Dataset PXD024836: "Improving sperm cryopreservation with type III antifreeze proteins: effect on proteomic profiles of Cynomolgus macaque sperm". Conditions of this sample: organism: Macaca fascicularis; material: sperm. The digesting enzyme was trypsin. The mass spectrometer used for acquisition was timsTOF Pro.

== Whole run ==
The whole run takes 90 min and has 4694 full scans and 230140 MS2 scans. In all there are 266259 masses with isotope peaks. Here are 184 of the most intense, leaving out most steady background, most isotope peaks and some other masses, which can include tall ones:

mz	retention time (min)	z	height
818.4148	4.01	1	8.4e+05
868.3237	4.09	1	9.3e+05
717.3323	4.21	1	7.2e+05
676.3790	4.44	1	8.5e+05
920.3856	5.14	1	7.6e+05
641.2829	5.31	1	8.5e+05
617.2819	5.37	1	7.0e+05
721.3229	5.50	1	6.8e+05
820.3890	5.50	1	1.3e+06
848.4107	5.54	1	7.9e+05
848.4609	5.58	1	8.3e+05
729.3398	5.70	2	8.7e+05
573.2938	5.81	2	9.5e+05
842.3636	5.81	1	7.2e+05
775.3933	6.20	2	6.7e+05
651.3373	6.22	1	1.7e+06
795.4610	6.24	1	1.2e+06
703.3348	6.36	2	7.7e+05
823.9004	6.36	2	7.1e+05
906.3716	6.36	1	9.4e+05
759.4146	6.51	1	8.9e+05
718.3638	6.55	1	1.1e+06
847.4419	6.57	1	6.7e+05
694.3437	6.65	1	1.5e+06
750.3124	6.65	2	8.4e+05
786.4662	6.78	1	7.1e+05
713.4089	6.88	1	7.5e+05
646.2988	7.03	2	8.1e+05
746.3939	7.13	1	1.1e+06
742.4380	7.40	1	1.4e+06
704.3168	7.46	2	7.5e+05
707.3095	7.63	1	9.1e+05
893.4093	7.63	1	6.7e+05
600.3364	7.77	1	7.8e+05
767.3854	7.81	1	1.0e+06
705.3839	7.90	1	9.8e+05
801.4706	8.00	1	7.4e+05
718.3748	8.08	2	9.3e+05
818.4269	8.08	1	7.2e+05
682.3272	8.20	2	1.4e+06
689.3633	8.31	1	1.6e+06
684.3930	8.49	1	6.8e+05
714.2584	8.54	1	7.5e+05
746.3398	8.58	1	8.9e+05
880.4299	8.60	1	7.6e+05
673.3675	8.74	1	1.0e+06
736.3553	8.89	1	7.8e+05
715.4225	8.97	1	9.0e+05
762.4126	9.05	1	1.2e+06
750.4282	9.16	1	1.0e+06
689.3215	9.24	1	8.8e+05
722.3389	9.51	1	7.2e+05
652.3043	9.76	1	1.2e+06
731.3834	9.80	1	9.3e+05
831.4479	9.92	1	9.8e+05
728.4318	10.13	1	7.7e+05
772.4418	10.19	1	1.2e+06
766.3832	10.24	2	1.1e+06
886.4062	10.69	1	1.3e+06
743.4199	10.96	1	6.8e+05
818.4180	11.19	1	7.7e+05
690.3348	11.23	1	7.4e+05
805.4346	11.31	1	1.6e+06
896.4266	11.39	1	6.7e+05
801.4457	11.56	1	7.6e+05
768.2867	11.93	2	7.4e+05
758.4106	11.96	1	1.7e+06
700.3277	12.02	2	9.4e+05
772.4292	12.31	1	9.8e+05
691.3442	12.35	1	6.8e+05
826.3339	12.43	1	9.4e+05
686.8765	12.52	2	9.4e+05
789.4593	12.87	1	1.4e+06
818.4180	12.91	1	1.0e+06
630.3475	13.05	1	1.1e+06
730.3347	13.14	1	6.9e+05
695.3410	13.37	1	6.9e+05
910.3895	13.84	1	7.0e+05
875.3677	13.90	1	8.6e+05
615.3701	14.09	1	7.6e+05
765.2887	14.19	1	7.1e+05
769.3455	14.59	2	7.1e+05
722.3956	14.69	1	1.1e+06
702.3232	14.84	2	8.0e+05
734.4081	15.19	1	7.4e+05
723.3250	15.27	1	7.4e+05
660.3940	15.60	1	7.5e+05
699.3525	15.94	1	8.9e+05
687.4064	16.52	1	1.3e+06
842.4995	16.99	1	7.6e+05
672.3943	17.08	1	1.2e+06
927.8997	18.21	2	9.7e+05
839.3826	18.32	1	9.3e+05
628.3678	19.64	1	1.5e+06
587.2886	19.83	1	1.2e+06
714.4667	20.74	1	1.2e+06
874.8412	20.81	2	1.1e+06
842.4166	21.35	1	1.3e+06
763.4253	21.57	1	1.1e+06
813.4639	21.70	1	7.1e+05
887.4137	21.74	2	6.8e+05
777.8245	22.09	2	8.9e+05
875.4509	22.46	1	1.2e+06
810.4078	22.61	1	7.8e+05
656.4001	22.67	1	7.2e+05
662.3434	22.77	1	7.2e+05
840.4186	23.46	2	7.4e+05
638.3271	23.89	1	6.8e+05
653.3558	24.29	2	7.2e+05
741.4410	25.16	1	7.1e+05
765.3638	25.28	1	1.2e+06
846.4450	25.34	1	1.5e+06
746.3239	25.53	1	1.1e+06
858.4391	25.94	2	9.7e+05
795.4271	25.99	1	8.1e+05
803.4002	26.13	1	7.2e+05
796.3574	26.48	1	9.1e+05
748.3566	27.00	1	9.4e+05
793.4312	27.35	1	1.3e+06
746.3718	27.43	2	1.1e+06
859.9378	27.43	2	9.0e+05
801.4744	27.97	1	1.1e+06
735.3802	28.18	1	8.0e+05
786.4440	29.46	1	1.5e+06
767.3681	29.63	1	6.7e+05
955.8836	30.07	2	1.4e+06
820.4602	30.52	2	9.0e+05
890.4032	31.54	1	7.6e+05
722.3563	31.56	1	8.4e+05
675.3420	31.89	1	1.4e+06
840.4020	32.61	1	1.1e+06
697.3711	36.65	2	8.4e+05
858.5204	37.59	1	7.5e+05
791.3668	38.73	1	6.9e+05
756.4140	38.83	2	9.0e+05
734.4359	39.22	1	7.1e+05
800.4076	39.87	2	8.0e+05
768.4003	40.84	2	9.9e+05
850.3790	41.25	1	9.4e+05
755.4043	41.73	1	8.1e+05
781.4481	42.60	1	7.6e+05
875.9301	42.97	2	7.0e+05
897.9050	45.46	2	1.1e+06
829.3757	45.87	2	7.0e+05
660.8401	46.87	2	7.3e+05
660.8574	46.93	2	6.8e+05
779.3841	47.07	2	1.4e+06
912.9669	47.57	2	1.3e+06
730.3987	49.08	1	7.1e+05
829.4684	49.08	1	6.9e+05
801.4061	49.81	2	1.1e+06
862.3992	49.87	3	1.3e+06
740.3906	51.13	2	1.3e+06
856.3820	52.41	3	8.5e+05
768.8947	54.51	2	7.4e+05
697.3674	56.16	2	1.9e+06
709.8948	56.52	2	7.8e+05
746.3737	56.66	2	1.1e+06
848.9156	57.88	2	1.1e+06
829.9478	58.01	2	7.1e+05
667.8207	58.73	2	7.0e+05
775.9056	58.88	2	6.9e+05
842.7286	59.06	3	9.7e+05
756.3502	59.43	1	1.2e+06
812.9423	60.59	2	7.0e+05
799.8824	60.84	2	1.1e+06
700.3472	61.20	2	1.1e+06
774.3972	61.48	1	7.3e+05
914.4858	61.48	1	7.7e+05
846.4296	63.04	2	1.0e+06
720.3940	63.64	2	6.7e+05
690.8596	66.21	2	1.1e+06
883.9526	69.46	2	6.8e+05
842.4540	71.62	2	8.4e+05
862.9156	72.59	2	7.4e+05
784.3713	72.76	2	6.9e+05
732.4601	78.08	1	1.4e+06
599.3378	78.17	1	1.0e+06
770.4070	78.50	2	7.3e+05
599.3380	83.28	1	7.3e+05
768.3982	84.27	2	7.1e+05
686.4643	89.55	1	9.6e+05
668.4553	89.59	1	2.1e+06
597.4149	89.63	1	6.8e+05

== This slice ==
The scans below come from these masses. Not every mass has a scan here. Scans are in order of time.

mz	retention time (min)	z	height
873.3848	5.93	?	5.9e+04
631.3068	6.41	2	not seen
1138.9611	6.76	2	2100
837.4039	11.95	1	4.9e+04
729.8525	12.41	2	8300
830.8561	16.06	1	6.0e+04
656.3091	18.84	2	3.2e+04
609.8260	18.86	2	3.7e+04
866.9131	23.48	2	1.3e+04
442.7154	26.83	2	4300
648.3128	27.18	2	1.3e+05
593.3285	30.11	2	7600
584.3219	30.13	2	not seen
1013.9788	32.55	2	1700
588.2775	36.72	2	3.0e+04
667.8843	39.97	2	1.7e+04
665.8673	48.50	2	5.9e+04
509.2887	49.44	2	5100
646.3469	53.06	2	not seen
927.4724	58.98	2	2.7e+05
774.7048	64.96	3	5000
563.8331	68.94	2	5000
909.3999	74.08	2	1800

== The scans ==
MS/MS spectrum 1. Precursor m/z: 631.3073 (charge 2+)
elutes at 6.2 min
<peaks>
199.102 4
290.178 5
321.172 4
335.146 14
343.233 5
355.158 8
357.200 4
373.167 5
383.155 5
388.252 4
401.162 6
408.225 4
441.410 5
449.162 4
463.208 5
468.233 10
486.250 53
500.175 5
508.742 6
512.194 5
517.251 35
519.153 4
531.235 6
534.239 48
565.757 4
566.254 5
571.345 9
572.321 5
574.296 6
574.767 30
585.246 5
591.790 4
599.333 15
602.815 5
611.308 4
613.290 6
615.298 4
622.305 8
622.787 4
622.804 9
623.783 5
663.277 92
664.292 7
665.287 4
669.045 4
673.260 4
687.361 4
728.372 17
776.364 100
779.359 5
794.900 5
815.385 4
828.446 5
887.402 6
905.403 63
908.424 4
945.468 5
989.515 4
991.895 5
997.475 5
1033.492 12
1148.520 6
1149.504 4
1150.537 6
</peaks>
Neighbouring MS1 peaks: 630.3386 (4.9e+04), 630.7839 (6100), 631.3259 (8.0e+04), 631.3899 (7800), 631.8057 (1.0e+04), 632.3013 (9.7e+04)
Top hit: LDKELEAQC[Carbamidomethyl]R
Posterior probability: 99%
Assignments:
| m/z | ion |
|---|---|
| 335.146 | y2 |
| 355.158 | DKE-H2O internal |
| 373.167 | DKE internal |
| 463.208 | y3 |
| 468.233 | b4-H2O |
| 486.250 | b4 |
| 508.742 | y8-NH3²⁺ |
| 517.251 | y8²⁺ |
| 534.239 | y4 |
| 565.757 | y9-H2O²⁺ |
| 566.254 | y9-NH3²⁺ |
| 574.767 | y9²⁺ |
| 599.333 | b5 |
| 622.305 | prec-H2O²⁺ |
| 622.787 | prec-NH3²⁺ |
| 622.804 | prec-H2O²⁺ iso1 |
| 663.277 | y5 |
| 728.372 | b6 |
| 776.364 | y6 |
| 887.402 | y7-H2O |
| 905.403 | y7 |
| 1033.492 | y8 |
| 1148.520 | y9 |

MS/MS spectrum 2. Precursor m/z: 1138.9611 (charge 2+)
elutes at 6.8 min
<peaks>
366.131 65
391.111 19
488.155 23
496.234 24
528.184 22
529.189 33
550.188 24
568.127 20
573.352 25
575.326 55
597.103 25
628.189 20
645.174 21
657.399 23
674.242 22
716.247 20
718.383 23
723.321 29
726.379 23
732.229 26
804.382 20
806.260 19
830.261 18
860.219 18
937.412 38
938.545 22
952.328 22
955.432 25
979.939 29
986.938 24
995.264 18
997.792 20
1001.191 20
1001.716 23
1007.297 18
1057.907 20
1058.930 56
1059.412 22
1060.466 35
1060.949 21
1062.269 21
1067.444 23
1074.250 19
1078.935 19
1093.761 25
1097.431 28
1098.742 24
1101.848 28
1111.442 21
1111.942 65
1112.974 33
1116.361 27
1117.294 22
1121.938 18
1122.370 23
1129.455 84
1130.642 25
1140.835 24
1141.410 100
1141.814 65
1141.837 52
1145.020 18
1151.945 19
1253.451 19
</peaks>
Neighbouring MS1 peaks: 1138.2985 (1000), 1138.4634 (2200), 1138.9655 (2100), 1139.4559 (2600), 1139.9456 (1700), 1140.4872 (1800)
Top hit: no peptide assigned

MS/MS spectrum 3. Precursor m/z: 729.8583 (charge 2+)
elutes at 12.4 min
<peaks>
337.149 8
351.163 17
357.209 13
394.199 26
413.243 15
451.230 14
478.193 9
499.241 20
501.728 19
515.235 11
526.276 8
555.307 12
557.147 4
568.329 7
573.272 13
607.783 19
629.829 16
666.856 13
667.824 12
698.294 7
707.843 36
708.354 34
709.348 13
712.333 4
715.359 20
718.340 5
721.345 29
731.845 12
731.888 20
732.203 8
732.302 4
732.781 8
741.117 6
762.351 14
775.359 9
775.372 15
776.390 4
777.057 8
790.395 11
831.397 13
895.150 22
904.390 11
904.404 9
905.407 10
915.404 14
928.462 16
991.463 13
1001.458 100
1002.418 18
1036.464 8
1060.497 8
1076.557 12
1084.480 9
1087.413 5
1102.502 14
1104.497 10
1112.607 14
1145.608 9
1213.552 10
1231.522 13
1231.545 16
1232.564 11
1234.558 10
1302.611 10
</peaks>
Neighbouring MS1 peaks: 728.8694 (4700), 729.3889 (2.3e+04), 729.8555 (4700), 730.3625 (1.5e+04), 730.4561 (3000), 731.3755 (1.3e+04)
Top hit: KVETPEGEVMSPR
Posterior probability: 90%
Assignments:
| m/z | ion |
|---|---|
| 351.163 | y6-NH3²⁺ |
| 357.209 | b3 |
| 555.307 | b5 |
| 718.340 | y6 |
| 721.345 | prec-NH3²⁺ |
| 775.372 | y7 |
| 904.404 | y8 |
| 905.407 | y8 iso1 |
| 1001.458 | y9 |
| 1084.480 | y10-H2O |
| 1102.502 | y10 |
| 1213.552 | y11-H2O |
| 1231.545 | y11 |

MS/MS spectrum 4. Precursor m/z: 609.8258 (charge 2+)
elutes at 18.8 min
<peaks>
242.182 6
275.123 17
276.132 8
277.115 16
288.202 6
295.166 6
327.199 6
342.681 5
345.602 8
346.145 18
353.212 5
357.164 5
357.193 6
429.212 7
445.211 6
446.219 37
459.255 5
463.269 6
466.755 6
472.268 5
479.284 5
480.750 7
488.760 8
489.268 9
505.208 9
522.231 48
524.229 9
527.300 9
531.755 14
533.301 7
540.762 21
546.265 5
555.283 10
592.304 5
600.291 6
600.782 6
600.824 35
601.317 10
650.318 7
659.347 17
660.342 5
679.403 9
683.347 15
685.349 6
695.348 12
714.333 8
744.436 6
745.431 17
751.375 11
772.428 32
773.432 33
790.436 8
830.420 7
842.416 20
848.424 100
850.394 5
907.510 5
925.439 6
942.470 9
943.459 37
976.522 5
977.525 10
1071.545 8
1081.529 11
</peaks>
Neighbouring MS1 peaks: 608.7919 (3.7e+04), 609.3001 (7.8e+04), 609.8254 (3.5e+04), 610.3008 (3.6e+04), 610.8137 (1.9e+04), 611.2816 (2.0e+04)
Top hit: ELKPTKPMQF
Posterior probability: 99%
Assignments:
| m/z | ion |
|---|---|
| 276.132 | y2-H2O |
| 277.115 | y2-NH3 |
| 327.199 | KPT internal |
| 353.212 | b3-H2O |
| 357.193 | KPM internal |
| 463.269 | b8²⁺ |
| 488.760 | y8²⁺ |
| 505.208 | y4-NH3 |
| 522.231 | y4 |
| 527.300 | b9²⁺ |
| 600.824 | prec-H2O²⁺ |
| 601.317 | prec-NH3²⁺ |
| 650.318 | y5 |
| 679.403 | b6-H2O |
| 683.347 | PTKPMQ internal |
| 751.375 | y6 |
| 830.420 | y7-H2O |
| 848.424 | y7 |
| 907.510 | b8-H2O |
| 976.522 | y8 |

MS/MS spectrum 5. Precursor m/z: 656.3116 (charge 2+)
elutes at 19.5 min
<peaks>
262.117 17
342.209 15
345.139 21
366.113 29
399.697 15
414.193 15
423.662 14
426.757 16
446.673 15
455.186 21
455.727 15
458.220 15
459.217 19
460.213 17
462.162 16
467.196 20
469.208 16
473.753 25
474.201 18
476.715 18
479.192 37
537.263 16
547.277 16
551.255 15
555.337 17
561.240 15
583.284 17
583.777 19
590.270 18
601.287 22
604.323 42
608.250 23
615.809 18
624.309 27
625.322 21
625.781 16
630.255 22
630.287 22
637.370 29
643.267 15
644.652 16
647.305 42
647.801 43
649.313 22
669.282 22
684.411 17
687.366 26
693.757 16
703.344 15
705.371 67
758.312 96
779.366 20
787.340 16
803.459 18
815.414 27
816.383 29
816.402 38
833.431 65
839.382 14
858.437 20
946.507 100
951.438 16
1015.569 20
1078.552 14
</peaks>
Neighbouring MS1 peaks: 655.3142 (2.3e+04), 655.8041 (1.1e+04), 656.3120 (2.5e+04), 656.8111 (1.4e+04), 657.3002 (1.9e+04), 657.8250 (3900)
Top hit: MSM[Oxidation]LQTQDITK
Posterior probability: 60%
Other possibilities: M[Oxidation]SMLQTQDITK (10%)
These differ only in where the modification sits.
Assignments for the leading candidate:
| m/z | ion |
|---|---|
| 345.139 | TQD internal |
| 366.113 | b3 |
| 458.220 | TQDI internal |
| 473.753 | y8²⁺ |
| 479.192 | b4 |
| 547.277 | y9²⁺ |
| 604.323 | y5 |
| 624.309 | prec-CH4SO²⁺ |
| 647.305 | prec-H2O²⁺ |
| 647.801 | prec-NH3²⁺ |
| 687.366 | y6-H2O |
| 705.371 | y6 |
| 815.414 | y7-H2O |
| 816.402 | y7-NH3 |
| 833.431 | y7 |
| 946.507 | y8 |

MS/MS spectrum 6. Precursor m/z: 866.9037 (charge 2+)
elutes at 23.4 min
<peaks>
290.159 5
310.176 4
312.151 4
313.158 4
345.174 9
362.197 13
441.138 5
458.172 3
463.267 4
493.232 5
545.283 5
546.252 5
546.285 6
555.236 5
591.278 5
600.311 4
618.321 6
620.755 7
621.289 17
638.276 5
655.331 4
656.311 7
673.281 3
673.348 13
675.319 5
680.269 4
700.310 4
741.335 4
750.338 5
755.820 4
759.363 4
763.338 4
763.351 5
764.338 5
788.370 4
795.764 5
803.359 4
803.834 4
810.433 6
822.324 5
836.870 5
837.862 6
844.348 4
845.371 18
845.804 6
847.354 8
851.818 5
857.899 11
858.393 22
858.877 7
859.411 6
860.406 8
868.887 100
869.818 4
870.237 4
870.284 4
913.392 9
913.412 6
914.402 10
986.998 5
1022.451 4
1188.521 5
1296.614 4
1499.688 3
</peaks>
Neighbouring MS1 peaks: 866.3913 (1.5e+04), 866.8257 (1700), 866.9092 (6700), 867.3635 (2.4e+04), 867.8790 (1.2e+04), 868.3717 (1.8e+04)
Top hit: KTEVSQFYEQMQSK
Posterior probability: 99%
Assignments:
| m/z | ion |
|---|---|
| 345.174 | y3-NH3 |
| 362.197 | y3 |
| 493.232 | y4 |
| 545.283 | b5 |
| 621.289 | y5 |
| 638.276 | y10²⁺ |
| 655.331 | b6-H2O |
| 656.311 | b6-NH3 |
| 673.348 | b6 |
| 741.335 | b12-H2O²⁺ |
| 750.338 | y6 |
| 857.899 | prec-H2O²⁺ |
| 858.393 | prec-NH3²⁺ |
| 913.412 | y7 |
| 1188.521 | y9 |
| 1499.688 | b12 |

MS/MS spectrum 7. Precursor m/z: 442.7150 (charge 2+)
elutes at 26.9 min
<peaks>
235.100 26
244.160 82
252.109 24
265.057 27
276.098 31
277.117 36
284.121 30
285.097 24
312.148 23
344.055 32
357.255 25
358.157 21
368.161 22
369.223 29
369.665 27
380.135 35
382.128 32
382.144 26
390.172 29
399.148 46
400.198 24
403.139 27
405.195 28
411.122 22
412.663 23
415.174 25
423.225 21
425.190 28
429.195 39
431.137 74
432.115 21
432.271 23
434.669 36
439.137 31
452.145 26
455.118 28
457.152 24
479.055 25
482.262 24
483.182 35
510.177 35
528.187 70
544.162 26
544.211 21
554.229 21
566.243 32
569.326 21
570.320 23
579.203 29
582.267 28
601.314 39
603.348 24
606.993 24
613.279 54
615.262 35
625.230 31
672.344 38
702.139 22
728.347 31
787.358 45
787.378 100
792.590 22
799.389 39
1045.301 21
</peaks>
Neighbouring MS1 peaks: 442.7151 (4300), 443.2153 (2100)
Top hit: PDADELPK
Posterior probability: 99%
Assignments:
| m/z | ion |
|---|---|
| 244.160 | y2 |
| 284.121 | b3 |
| 399.148 | b4 |
| 510.177 | b5-H2O |
| 528.187 | b5 |
| 601.314 | y5 |
| 672.344 | y6 |
| 787.378 | y7 |

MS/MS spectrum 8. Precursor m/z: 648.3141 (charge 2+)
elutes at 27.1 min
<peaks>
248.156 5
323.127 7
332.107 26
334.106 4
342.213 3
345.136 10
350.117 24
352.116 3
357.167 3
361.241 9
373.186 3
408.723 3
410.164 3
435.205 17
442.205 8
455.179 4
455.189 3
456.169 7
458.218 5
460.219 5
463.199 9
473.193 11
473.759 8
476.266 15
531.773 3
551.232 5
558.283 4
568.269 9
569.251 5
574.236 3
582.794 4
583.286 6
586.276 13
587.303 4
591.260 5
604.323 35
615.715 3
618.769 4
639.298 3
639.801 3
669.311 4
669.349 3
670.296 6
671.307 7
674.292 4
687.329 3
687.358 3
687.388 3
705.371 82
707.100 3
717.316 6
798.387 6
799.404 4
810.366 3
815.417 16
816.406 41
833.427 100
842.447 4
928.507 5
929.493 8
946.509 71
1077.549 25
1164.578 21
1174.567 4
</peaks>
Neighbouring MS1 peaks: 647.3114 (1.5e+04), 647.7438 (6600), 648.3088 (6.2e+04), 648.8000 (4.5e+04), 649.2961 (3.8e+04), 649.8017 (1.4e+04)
Top hit: MSMLQTQDITK
Posterior probability: 99%
Assignments:
| m/z | ion |
|---|---|
| 248.156 | y2 |
| 332.107 | b3-H2O |
| 345.136 | TQD internal |
| 350.117 | b3 |
| 361.241 | y3 |
| 373.186 | MLQ internal |
| 435.205 | a4 |
| 458.218 | TQDI internal |
| 460.219 | SMLQ internal |
| 463.199 | b4 |
| 473.193 | QTQD internal |
| 473.759 | y8²⁺ |
| 476.266 | y4 |
| 574.236 | b5-NH3 |
| 582.794 | y10²⁺ |
| 587.303 | y5-NH3 |
| 591.260 | b5 |
| 604.323 | y5 |
| 639.801 | prec-NH3²⁺ |
| 674.292 | b6-H2O |
| 687.358 | y6-H2O |
| 705.371 | y6 |
| 815.417 | y7-H2O |
| 816.406 | y7-NH3 |
| 833.427 | y7 |
| 928.507 | y8-H2O |
| 946.509 | y8 |
| 1077.549 | y9 |
| 1164.578 | y10 |

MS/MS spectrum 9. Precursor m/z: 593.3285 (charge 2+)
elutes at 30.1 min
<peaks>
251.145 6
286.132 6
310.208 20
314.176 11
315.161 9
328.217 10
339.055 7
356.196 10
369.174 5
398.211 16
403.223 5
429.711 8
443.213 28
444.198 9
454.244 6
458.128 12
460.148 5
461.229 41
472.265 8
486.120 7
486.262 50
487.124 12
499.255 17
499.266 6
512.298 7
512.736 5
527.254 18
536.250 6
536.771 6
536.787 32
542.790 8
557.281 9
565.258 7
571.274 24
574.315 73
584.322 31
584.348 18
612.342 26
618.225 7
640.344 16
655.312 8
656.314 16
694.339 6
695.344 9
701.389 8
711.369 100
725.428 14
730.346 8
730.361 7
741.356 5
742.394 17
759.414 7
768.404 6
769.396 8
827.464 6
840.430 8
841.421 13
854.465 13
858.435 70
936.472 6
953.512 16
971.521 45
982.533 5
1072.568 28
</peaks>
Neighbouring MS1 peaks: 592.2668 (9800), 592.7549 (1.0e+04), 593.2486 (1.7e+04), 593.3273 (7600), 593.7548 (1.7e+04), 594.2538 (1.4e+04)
Top hit: LTLFHIEQGK
Posterior probability: 99%
Assignments:
| m/z | ion |
|---|---|
| 251.145 | HI internal |
| 310.208 | b3-H2O |
| 314.176 | y3-H2O |
| 315.161 | y3-NH3 |
| 328.217 | b3 |
| 398.211 | LFH internal |
| 443.213 | y4-H2O |
| 444.198 | y4-NH3 |
| 461.229 | y4 |
| 486.262 | y8²⁺ |
| 527.254 | FHIE internal |
| 536.787 | y9²⁺ |
| 557.281 | y5-NH3 |
| 574.315 | y5 |
| 584.322 | prec-H2O²⁺ |
| 584.348 | a5 |
| 612.342 | b5 |
| 694.339 | y6-NH3 |
| 711.369 | y6 |
| 725.428 | b6 |
| 840.430 | y7-H2O |
| 841.421 | y7-NH3 |
| 854.465 | b7 |
| 858.435 | y7 |
| 953.512 | y8-H2O |
| 971.521 | y8 |
| 982.533 | b8 |
| 1072.568 | y9 |

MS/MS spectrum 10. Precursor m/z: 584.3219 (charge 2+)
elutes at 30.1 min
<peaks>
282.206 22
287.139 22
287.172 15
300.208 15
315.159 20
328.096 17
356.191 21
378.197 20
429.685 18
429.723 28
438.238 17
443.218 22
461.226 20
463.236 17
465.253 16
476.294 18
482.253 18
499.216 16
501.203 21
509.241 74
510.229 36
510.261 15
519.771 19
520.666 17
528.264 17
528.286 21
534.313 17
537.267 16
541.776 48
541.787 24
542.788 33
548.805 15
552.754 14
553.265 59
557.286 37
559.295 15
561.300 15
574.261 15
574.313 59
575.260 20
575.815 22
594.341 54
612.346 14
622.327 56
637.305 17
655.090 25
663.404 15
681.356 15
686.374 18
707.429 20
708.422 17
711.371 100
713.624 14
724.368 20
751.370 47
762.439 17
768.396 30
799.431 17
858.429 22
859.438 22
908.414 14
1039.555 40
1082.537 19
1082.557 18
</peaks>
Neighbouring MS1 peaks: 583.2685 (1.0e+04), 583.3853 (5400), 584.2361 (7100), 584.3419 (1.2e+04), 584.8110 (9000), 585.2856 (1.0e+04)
Top hit: LT[Dehydrated]LFHIEQGK
Posterior probability: 30%
Assignments:
| m/z | ion |
|---|---|
| 315.159 | y3-NH3 |
| 356.191 | y6²⁺ |
| 429.723 | y7²⁺ |
| 443.218 | y4-H2O |
| 461.226 | y4 |
| 557.286 | y5-NH3 |
| 574.313 | y5 |
| 575.815 | prec-NH3²⁺ |
| 594.341 | b5 |
| 707.429 | b6 |
| 711.371 | y6 |
| 858.429 | y7 |
| 859.438 | y7 iso1 |

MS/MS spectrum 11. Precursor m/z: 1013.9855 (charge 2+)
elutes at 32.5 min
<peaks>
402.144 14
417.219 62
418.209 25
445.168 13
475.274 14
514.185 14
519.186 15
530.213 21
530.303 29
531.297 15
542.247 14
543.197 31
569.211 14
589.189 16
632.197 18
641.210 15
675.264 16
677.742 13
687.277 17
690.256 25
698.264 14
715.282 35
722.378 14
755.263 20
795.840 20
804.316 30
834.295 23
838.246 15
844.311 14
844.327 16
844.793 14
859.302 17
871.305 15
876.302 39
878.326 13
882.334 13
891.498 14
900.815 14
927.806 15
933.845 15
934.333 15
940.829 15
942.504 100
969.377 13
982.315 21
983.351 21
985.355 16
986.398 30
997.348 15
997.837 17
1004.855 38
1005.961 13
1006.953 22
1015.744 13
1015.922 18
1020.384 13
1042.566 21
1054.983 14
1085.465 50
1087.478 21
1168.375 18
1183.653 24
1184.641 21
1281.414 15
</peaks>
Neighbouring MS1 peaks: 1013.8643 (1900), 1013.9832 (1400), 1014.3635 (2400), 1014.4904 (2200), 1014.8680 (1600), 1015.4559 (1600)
Top hit: EGEEAAQEAAVGQNIIGQGR
Posterior probability: 90%
Assignments:
| m/z | ion |
|---|---|
| 417.219 | y4 |
| 530.303 | y5 |
| 569.211 | b6-H2O |
| 698.264 | b7-NH3 |
| 715.282 | b7 |
| 844.327 | b8 |
| 942.504 | y9 |
| 969.377 | b10-NH3 |
| 986.398 | b10 |
| 1085.465 | b11 |
| 1183.653 | y12 |

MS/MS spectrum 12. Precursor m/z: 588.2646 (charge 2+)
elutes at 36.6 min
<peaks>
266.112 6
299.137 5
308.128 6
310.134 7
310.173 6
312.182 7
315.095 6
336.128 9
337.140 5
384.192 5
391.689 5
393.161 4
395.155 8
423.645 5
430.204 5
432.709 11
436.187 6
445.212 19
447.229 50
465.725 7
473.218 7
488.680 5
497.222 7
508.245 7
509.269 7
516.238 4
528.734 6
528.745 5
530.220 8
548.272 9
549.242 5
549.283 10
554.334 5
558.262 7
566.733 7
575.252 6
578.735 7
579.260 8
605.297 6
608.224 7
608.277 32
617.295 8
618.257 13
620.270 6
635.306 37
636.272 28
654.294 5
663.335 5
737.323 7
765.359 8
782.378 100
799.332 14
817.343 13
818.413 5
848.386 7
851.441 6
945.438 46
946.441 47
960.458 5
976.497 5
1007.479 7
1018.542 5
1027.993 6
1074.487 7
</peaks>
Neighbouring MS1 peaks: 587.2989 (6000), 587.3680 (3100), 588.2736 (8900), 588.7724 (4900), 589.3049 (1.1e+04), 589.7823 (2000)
Top hit: TEYFSTHYK
Posterior probability: 99%
Assignments:
| m/z | ion |
|---|---|
| 310.173 | y2 |
| 391.689 | y6²⁺ |
| 430.204 | y3-NH3 |
| 447.229 | y3 |
| 473.218 | y7²⁺ |
| 528.745 | y8-H2O²⁺ |
| 548.272 | y4 |
| 579.260 | prec-H2O²⁺ |
| 617.295 | y5-H2O |
| 635.306 | y5 |
| 765.359 | y6-NH3 |
| 782.378 | y6 |
| 945.438 | y7 |
| 946.441 | y7 iso1 |
| 1074.487 | y8 |

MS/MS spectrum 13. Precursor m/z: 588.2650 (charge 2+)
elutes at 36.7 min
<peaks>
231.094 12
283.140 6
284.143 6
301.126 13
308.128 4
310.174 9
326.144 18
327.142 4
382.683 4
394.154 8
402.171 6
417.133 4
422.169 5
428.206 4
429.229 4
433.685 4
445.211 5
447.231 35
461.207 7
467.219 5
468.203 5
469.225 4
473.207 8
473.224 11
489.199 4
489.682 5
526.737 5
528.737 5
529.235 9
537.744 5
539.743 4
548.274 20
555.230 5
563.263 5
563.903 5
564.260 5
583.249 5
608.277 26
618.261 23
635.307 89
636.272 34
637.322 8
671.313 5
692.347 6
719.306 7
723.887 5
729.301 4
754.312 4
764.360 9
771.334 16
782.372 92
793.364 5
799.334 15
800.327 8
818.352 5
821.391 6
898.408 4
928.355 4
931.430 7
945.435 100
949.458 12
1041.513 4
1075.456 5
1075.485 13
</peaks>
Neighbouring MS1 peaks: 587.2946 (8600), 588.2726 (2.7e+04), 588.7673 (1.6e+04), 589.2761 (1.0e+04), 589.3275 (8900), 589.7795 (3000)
The same precursor as scan 12 and at about the same time. The peaks in common include that scan's y2, y3, y4, y5, y6, y7 and y7²⁺.
Top hit: TEYFSTHYK
Posterior probability: 99%
Assignments:
| m/z | ion |
|---|---|
| 231.094 | b2 |
| 301.126 | HY internal |
| 310.174 | y2 |
| 326.144 | STH internal |
| 382.683 | y6-H2O²⁺ |
| 394.154 | b3 |
| 402.171 | THY internal |
| 433.685 | b7²⁺ |
| 447.231 | y3 |
| 473.207 | FSTH internal |
| 473.224 | y7²⁺ |
| 528.737 | y8-H2O²⁺ |
| 529.235 | y8-NH3²⁺ |
| 537.744 | y8²⁺ |
| 548.274 | y4 |
| 635.307 | y5 |
| 729.301 | b6 |
| 764.360 | y6-H2O |
| 782.372 | y6 |
| 945.435 | y7 |

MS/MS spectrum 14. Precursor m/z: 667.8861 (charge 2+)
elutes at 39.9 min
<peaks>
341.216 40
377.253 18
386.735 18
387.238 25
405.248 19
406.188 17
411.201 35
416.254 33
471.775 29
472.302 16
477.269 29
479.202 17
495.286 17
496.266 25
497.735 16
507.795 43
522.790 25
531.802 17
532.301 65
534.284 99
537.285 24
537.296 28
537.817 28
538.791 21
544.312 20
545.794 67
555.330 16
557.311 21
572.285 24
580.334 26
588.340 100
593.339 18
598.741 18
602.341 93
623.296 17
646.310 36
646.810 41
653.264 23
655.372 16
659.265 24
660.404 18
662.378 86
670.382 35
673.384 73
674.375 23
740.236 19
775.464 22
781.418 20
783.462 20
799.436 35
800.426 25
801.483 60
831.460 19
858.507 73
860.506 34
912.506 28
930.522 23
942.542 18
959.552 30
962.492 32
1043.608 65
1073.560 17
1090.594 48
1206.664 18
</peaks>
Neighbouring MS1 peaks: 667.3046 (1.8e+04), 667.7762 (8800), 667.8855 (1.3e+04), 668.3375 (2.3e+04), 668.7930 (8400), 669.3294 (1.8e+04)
Top hit: KYLEKPVTMLL
Posterior probability: 99%
Assignments:
| m/z | ion |
|---|---|
| 377.253 | a3 |
| 387.238 | b3-H2O |
| 405.248 | b3 |
| 471.775 | b8-NH3²⁺ |
| 477.269 | y4 |
| 534.284 | b4 |
| 537.285 | b9-NH3²⁺ |
| 545.794 | b9²⁺ |
| 593.339 | b10-H2O²⁺ |
| 602.341 | b10²⁺ |
| 655.372 | y6-H2O |
| 662.378 | b5 |
| 673.384 | y6 |
| 783.462 | y7-H2O |
| 801.483 | y7 |
| 858.507 | b7 |
| 912.506 | y8-H2O |
| 930.522 | y8 |
| 942.542 | b8-NH3 |
| 959.552 | b8 |
| 1043.608 | y9 |
| 1073.560 | b9-NH3 |
| 1090.594 | b9 |
| 1206.664 | y10 |

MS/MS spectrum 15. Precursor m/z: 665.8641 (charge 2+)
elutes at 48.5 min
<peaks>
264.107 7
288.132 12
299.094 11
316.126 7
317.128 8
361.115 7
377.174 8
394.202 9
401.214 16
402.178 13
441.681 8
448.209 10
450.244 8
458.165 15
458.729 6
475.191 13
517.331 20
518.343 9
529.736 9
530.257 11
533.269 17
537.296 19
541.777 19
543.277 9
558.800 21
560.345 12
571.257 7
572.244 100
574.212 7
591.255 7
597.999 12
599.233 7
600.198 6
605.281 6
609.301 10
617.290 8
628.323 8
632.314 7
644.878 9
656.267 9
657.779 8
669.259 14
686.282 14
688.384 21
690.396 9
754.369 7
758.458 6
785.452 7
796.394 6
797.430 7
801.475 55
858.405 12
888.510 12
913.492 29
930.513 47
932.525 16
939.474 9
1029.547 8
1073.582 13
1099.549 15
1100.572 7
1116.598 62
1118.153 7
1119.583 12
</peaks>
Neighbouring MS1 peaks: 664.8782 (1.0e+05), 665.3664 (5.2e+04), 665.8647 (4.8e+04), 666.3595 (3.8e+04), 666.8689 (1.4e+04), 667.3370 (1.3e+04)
Top hit: TLWEIQK[Carbamyl]ELK
Posterior probability: 25%
Other possibilities: TLWEIQKELK[Carbamyl] (10%)
These differ only in where the modification sits.
Assignments for the leading candidate:
| m/z | ion |
|---|---|
| 401.214 | b3 |
| 530.257 | b4 |
| 558.800 | y8²⁺ |
| 688.384 | y5 |
| 754.369 | b6-NH3 |
| 801.475 | y6 |
| 913.492 | y7-NH3 |
| 930.513 | y7 |
| 1116.598 | y8 |

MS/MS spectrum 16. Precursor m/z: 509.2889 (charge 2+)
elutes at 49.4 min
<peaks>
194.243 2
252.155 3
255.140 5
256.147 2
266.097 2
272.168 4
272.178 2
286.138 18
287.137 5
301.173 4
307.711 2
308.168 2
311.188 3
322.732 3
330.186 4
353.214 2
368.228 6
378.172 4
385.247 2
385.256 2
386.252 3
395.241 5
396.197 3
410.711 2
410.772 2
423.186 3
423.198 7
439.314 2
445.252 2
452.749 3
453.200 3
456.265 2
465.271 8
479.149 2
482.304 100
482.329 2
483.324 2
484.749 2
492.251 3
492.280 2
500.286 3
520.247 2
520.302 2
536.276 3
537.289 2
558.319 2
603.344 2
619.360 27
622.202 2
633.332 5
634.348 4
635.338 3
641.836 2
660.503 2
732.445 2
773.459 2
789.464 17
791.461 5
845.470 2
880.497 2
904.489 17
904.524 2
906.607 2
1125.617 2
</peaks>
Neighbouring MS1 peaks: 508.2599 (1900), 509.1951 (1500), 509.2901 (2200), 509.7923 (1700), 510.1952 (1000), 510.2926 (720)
Top hit: LDGLHPLPR
Posterior probability: 99%
Assignments:
| m/z | ion |
|---|---|
| 255.140 | y2-NH3 |
| 272.168 | y2 |
| 286.138 | b3 |
| 308.168 | b6-H2O²⁺ |
| 368.228 | y3-NH3 |
| 385.256 | y3 |
| 395.241 | y7²⁺ |
| 445.252 | HPLP internal |
| 452.749 | y8²⁺ |
| 465.271 | y4-NH3 |
| 482.304 | y4 |
| 500.286 | prec-H2O²⁺ |
| 536.276 | b5 |
| 619.360 | y5 |
| 633.332 | b6 |
| 732.445 | y6 |
| 789.464 | y7 |
| 904.489 | y8 |

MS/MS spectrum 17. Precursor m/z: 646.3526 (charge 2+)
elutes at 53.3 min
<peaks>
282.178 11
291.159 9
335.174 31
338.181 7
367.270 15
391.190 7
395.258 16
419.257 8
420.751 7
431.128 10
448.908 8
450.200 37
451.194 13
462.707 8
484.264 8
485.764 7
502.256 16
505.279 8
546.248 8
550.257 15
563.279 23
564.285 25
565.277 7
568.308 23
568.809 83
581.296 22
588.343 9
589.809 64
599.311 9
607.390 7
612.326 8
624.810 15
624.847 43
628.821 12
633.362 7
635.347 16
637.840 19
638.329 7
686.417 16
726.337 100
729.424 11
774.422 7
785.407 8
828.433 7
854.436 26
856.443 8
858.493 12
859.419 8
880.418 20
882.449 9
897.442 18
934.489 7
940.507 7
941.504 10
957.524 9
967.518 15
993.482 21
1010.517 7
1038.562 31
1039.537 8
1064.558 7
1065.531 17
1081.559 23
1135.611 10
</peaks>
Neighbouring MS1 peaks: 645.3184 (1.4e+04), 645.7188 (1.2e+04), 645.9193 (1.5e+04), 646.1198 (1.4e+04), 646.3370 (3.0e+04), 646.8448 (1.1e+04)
Top hit: LPALK[Carbamyl]YLDMGK
Posterior probability: 80%
Other possibilities: [Carbamyl]-LPALKYLDMGK (10%)
These differ only in where the modification sits.
Assignments for the leading candidate:
| m/z | ion |
|---|---|
| 282.178 | b3 |
| 335.174 | y3 |
| 395.258 | b4 |
| 450.200 | y4 |
| 546.248 | y5-NH3 |
| 563.279 | y5 |
| 564.285 | b10-H2O²⁺ |
| 581.296 | y10-NH3²⁺ |
| 589.809 | y10²⁺ |
| 637.840 | prec-NH3²⁺ |
| 726.337 | y6 |
| 729.424 | b6 |
| 880.418 | y7-NH3 |
| 897.442 | y7 |
| 940.507 | b8-NH3 |
| 957.524 | b8 |
| 993.482 | y8-NH3 |
| 1010.517 | y8 |
| 1064.558 | y9-NH3 |
| 1081.559 | y9 |

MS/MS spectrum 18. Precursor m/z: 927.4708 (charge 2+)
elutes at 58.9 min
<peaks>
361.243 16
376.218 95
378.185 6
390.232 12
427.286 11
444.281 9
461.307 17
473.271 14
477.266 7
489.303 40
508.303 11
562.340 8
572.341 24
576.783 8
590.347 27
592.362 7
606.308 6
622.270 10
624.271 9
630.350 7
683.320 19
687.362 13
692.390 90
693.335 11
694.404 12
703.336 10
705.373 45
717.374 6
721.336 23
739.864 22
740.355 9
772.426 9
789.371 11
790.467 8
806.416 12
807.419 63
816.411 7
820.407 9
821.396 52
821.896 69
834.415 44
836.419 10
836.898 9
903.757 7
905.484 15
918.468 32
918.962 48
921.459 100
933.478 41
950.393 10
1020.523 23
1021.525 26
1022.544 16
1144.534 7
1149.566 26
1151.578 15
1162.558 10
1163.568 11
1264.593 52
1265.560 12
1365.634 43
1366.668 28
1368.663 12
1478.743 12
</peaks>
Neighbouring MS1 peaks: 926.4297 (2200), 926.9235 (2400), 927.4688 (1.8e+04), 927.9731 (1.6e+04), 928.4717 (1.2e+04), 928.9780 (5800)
Top hit: VLYLTDEVNDPSFTIK
Posterior probability: 99%
Assignments:
| m/z | ion |
|---|---|
| 361.243 | y3 |
| 376.218 | b3 |
| 390.232 | LYL internal |
| 461.307 | a4 |
| 489.303 | b4 |
| 508.303 | y4 |
| 572.341 | b5-H2O |
| 590.347 | b5 |
| 683.320 | y12²⁺ |
| 687.362 | b6-H2O |
| 692.390 | y6 |
| 705.373 | b6 |
| 739.864 | y13²⁺ |
| 806.416 | a7 |
| 807.419 | y7 |
| 816.411 | b7-H2O |
| 821.396 | y14²⁺ |
| 821.896 | y14²⁺ iso1 |
| 834.415 | b7 |
| 905.484 | a8 |
| 918.468 | prec-H2O²⁺ |
| 918.962 | prec-NH3²⁺ |
| 921.459 | y8 |
| 933.478 | b8 |
| 1020.523 | y9 |
| 1021.525 | y9 iso1 |
| 1144.534 | b10-H2O |
| 1149.566 | y10 |
| 1162.558 | b10 |
| 1163.568 | b10 iso1 |
| 1264.593 | y11 |
| 1365.634 | y12 |

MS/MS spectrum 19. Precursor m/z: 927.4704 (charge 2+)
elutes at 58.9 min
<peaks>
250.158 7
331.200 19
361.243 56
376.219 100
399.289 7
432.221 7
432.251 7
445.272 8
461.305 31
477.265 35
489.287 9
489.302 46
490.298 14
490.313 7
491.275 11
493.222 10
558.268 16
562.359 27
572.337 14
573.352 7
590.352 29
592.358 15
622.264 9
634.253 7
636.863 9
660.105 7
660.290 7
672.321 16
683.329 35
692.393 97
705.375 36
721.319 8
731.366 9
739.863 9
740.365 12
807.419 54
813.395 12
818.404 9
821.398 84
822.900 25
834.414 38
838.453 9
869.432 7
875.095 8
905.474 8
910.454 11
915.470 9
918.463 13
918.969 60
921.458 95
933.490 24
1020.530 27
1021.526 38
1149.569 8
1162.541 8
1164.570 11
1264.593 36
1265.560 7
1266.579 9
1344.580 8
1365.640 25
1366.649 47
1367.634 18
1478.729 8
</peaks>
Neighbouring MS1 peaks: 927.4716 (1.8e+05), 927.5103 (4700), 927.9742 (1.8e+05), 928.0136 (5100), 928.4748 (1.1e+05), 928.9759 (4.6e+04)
The same precursor as scan 18 and at about the same time. The peaks in common include that scan's y8, y9, y10, y11, y12, y12²⁺, y13²⁺ and y14²⁺.
Top hit: VLYLTDEVNDPSFTIK
Posterior probability: 99%
Assignments:
| m/z | ion |
|---|---|
| 361.243 | y3 |
| 376.219 | b3 |
| 489.302 | b4 |
| 490.298 | y4-H2O |
| 491.275 | y4-NH3 |
| 493.222 | YLTD internal |
| 562.359 | a5 |
| 572.337 | b5-H2O |
| 590.352 | b5 |
| 683.329 | y12²⁺ |
| 692.393 | y6 |
| 705.375 | b6 |
| 739.863 | y13²⁺ |
| 740.365 | y13²⁺ iso1 |
| 807.419 | y7 |
| 821.398 | y14²⁺ |
| 834.414 | b7 |
| 869.432 | y15-NH3²⁺ |
| 915.470 | b8-H2O |
| 918.463 | prec-H2O²⁺ |
| 918.969 | prec-NH3²⁺ |
| 921.458 | y8 |
| 933.490 | b8 |
| 1020.530 | y9 |
| 1149.569 | y10 |
| 1162.541 | b10 |
| 1264.593 | y11 |
| 1365.640 | y12 |
| 1478.729 | y13 |

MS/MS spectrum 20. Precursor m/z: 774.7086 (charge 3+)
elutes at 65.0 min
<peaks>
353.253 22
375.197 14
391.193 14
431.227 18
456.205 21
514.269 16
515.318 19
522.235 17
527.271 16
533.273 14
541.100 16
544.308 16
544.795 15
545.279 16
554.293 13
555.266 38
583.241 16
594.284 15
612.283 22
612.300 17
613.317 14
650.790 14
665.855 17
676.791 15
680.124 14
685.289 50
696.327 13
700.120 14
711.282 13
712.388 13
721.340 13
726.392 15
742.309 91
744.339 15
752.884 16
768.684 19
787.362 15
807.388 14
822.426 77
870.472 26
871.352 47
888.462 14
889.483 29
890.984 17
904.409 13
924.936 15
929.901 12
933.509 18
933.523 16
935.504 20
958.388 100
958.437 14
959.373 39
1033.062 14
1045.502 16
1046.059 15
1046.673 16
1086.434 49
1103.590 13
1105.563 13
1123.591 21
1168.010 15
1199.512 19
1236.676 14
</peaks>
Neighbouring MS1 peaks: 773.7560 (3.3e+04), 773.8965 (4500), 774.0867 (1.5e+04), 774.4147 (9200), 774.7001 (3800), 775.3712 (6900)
Top hit: TEGPAVGPLISTLQSEGYMSER
Posterior probability: 99%
Assignments:
| m/z | ion |
|---|---|
| 391.193 | y3 |
| 456.205 | b5 |
| 522.235 | y4 |
| 555.266 | b6 |
| 594.284 | b7-H2O |
| 612.300 | b7 |
| 650.790 | y11²⁺ |
| 685.289 | y5 |
| 742.309 | y6 |
| 807.388 | y14²⁺ |
| 822.426 | b9 |
| 871.352 | y7 |
| 924.936 | y17-H2O²⁺ |
| 935.504 | b10 |
| 958.388 | y8 |
| 1086.434 | y9 |
| 1105.563 | b12-H2O |
| 1123.591 | b12 |
| 1199.512 | y10 |
| 1236.676 | b13 |

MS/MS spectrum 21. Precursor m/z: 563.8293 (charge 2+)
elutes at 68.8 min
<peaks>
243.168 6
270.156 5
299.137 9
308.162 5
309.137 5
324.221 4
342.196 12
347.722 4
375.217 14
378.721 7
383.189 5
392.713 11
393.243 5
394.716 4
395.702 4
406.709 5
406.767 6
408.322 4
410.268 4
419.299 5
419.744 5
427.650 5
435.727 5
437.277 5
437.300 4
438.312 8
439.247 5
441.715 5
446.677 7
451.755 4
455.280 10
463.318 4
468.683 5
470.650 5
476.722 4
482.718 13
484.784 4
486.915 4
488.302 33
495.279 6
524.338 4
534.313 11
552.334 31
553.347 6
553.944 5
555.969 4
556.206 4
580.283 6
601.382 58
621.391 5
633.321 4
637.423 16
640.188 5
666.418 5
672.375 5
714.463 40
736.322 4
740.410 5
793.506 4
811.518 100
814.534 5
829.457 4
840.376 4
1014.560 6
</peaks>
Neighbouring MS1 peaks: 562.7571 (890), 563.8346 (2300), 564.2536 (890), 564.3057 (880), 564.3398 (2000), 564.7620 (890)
Top hit: DSIPLLLDLK
Posterior probability: 90%
Assignments:
| m/z | ion |
|---|---|
| 243.168 | y2-NH3 |
| 324.221 | IPL internal |
| 342.196 | LLD internal |
| 375.217 | y3 |
| 455.280 | LLLD internal |
| 488.302 | y4 |
| 552.334 | PLLLD internal |
| 601.382 | y5 |
| 714.463 | y6 |
| 793.506 | y7-H2O |
| 811.518 | y7 |

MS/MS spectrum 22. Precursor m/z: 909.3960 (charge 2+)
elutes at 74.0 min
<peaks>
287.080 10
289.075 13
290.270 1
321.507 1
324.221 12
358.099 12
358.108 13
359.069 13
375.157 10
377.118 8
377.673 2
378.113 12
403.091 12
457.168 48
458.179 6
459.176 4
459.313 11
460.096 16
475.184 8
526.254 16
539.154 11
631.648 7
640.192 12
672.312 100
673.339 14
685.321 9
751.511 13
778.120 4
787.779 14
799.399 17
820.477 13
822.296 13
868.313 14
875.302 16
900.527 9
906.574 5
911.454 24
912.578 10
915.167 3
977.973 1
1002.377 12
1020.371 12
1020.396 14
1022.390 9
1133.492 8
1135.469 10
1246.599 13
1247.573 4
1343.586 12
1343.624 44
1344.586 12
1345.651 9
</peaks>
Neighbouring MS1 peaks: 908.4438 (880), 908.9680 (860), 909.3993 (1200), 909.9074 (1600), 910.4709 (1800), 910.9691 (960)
Top hit: [Acetyl]-MDSVPLIC[Carbamidomethyl]DYGSGFSK
Posterior probability: 90%
Assignments:
| m/z | ion |
|---|---|
| 358.108 | b3-H2O |
| 457.168 | b4-H2O |
| 475.184 | b4 |
| 672.312 | y12²⁺ |
| 685.321 | b6 |
| 1020.396 | y9 |
| 1133.492 | y10 |
| 1343.624 | y12 |

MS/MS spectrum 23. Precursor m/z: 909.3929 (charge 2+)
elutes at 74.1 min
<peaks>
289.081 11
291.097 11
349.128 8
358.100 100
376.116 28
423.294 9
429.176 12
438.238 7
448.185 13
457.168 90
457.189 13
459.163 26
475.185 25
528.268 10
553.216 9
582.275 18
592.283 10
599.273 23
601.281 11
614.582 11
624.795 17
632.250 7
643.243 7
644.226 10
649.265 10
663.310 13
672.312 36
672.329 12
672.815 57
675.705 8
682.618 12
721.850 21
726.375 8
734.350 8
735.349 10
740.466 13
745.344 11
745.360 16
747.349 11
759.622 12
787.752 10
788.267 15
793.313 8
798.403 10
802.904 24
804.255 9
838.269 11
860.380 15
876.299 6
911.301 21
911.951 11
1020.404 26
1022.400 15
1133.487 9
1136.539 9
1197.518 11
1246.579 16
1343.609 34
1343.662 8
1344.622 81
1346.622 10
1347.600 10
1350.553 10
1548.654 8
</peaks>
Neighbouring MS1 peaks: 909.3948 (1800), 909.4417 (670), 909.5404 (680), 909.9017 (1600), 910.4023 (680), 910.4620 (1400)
The same precursor as scan 22 and at about the same time. Recurring here: that scan's b4, y9, y10, y12 and y12²⁺.
Top hit: [Acetyl]-MDSVPLIC[Carbamidomethyl]DYGSGFSK
Posterior probability: 99%
Assignments:
| m/z | ion |
|---|---|
| 289.081 | b2 |
| 358.100 | b3-H2O |
| 376.116 | b3 |
| 423.294 | VPLI internal |
| 438.238 | y4 |
| 457.168 | b4-H2O |
| 475.185 | b4 |
| 663.310 | y12-H2O²⁺ |
| 672.312 | y12²⁺ |
| 672.815 | y12²⁺ iso1 |
| 721.850 | y13²⁺ |
| 745.344 | y7 |
| 798.403 | b7 |
| 860.380 | y8 |
| 1020.404 | y9 |
| 1133.487 | y10 |
| 1246.579 | y11 |
| 1343.609 | y12 |

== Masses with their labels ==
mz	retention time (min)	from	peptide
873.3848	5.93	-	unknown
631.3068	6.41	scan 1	LDKELEAQC[Carbamidomethyl]R
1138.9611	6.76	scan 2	unknown
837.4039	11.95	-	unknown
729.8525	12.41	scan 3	KVETPEGEVMSPR
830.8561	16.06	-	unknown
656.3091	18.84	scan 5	MSM[Oxidation]LQTQDITK (uncertain)
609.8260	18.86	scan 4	ELKPTKPMQF
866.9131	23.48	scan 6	KTEVSQFYEQMQSK
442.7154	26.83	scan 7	PDADELPK
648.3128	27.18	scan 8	MSMLQTQDITK
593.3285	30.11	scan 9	LTLFHIEQGK
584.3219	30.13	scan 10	LT[Dehydrated]LFHIEQGK (only a guess)
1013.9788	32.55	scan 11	EGEEAAQEAAVGQNIIGQGR
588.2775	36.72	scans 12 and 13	TEYFSTHYK
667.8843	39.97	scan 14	KYLEKPVTMLL
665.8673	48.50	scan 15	TLWEIQK[Carbamyl]ELK (only a guess)
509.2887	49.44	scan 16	LDGLHPLPR
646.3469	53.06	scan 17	LPALK[Carbamyl]YLDMGK (site uncertain)
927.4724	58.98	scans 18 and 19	VLYLTDEVNDPSFTIK
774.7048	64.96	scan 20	TEGPAVGPLISTLQSEGYMSER
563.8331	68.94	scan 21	DSIPLLLDLK
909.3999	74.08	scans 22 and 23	[Acetyl]-MDSVPLIC[Carbamidomethyl]DYGSGFSK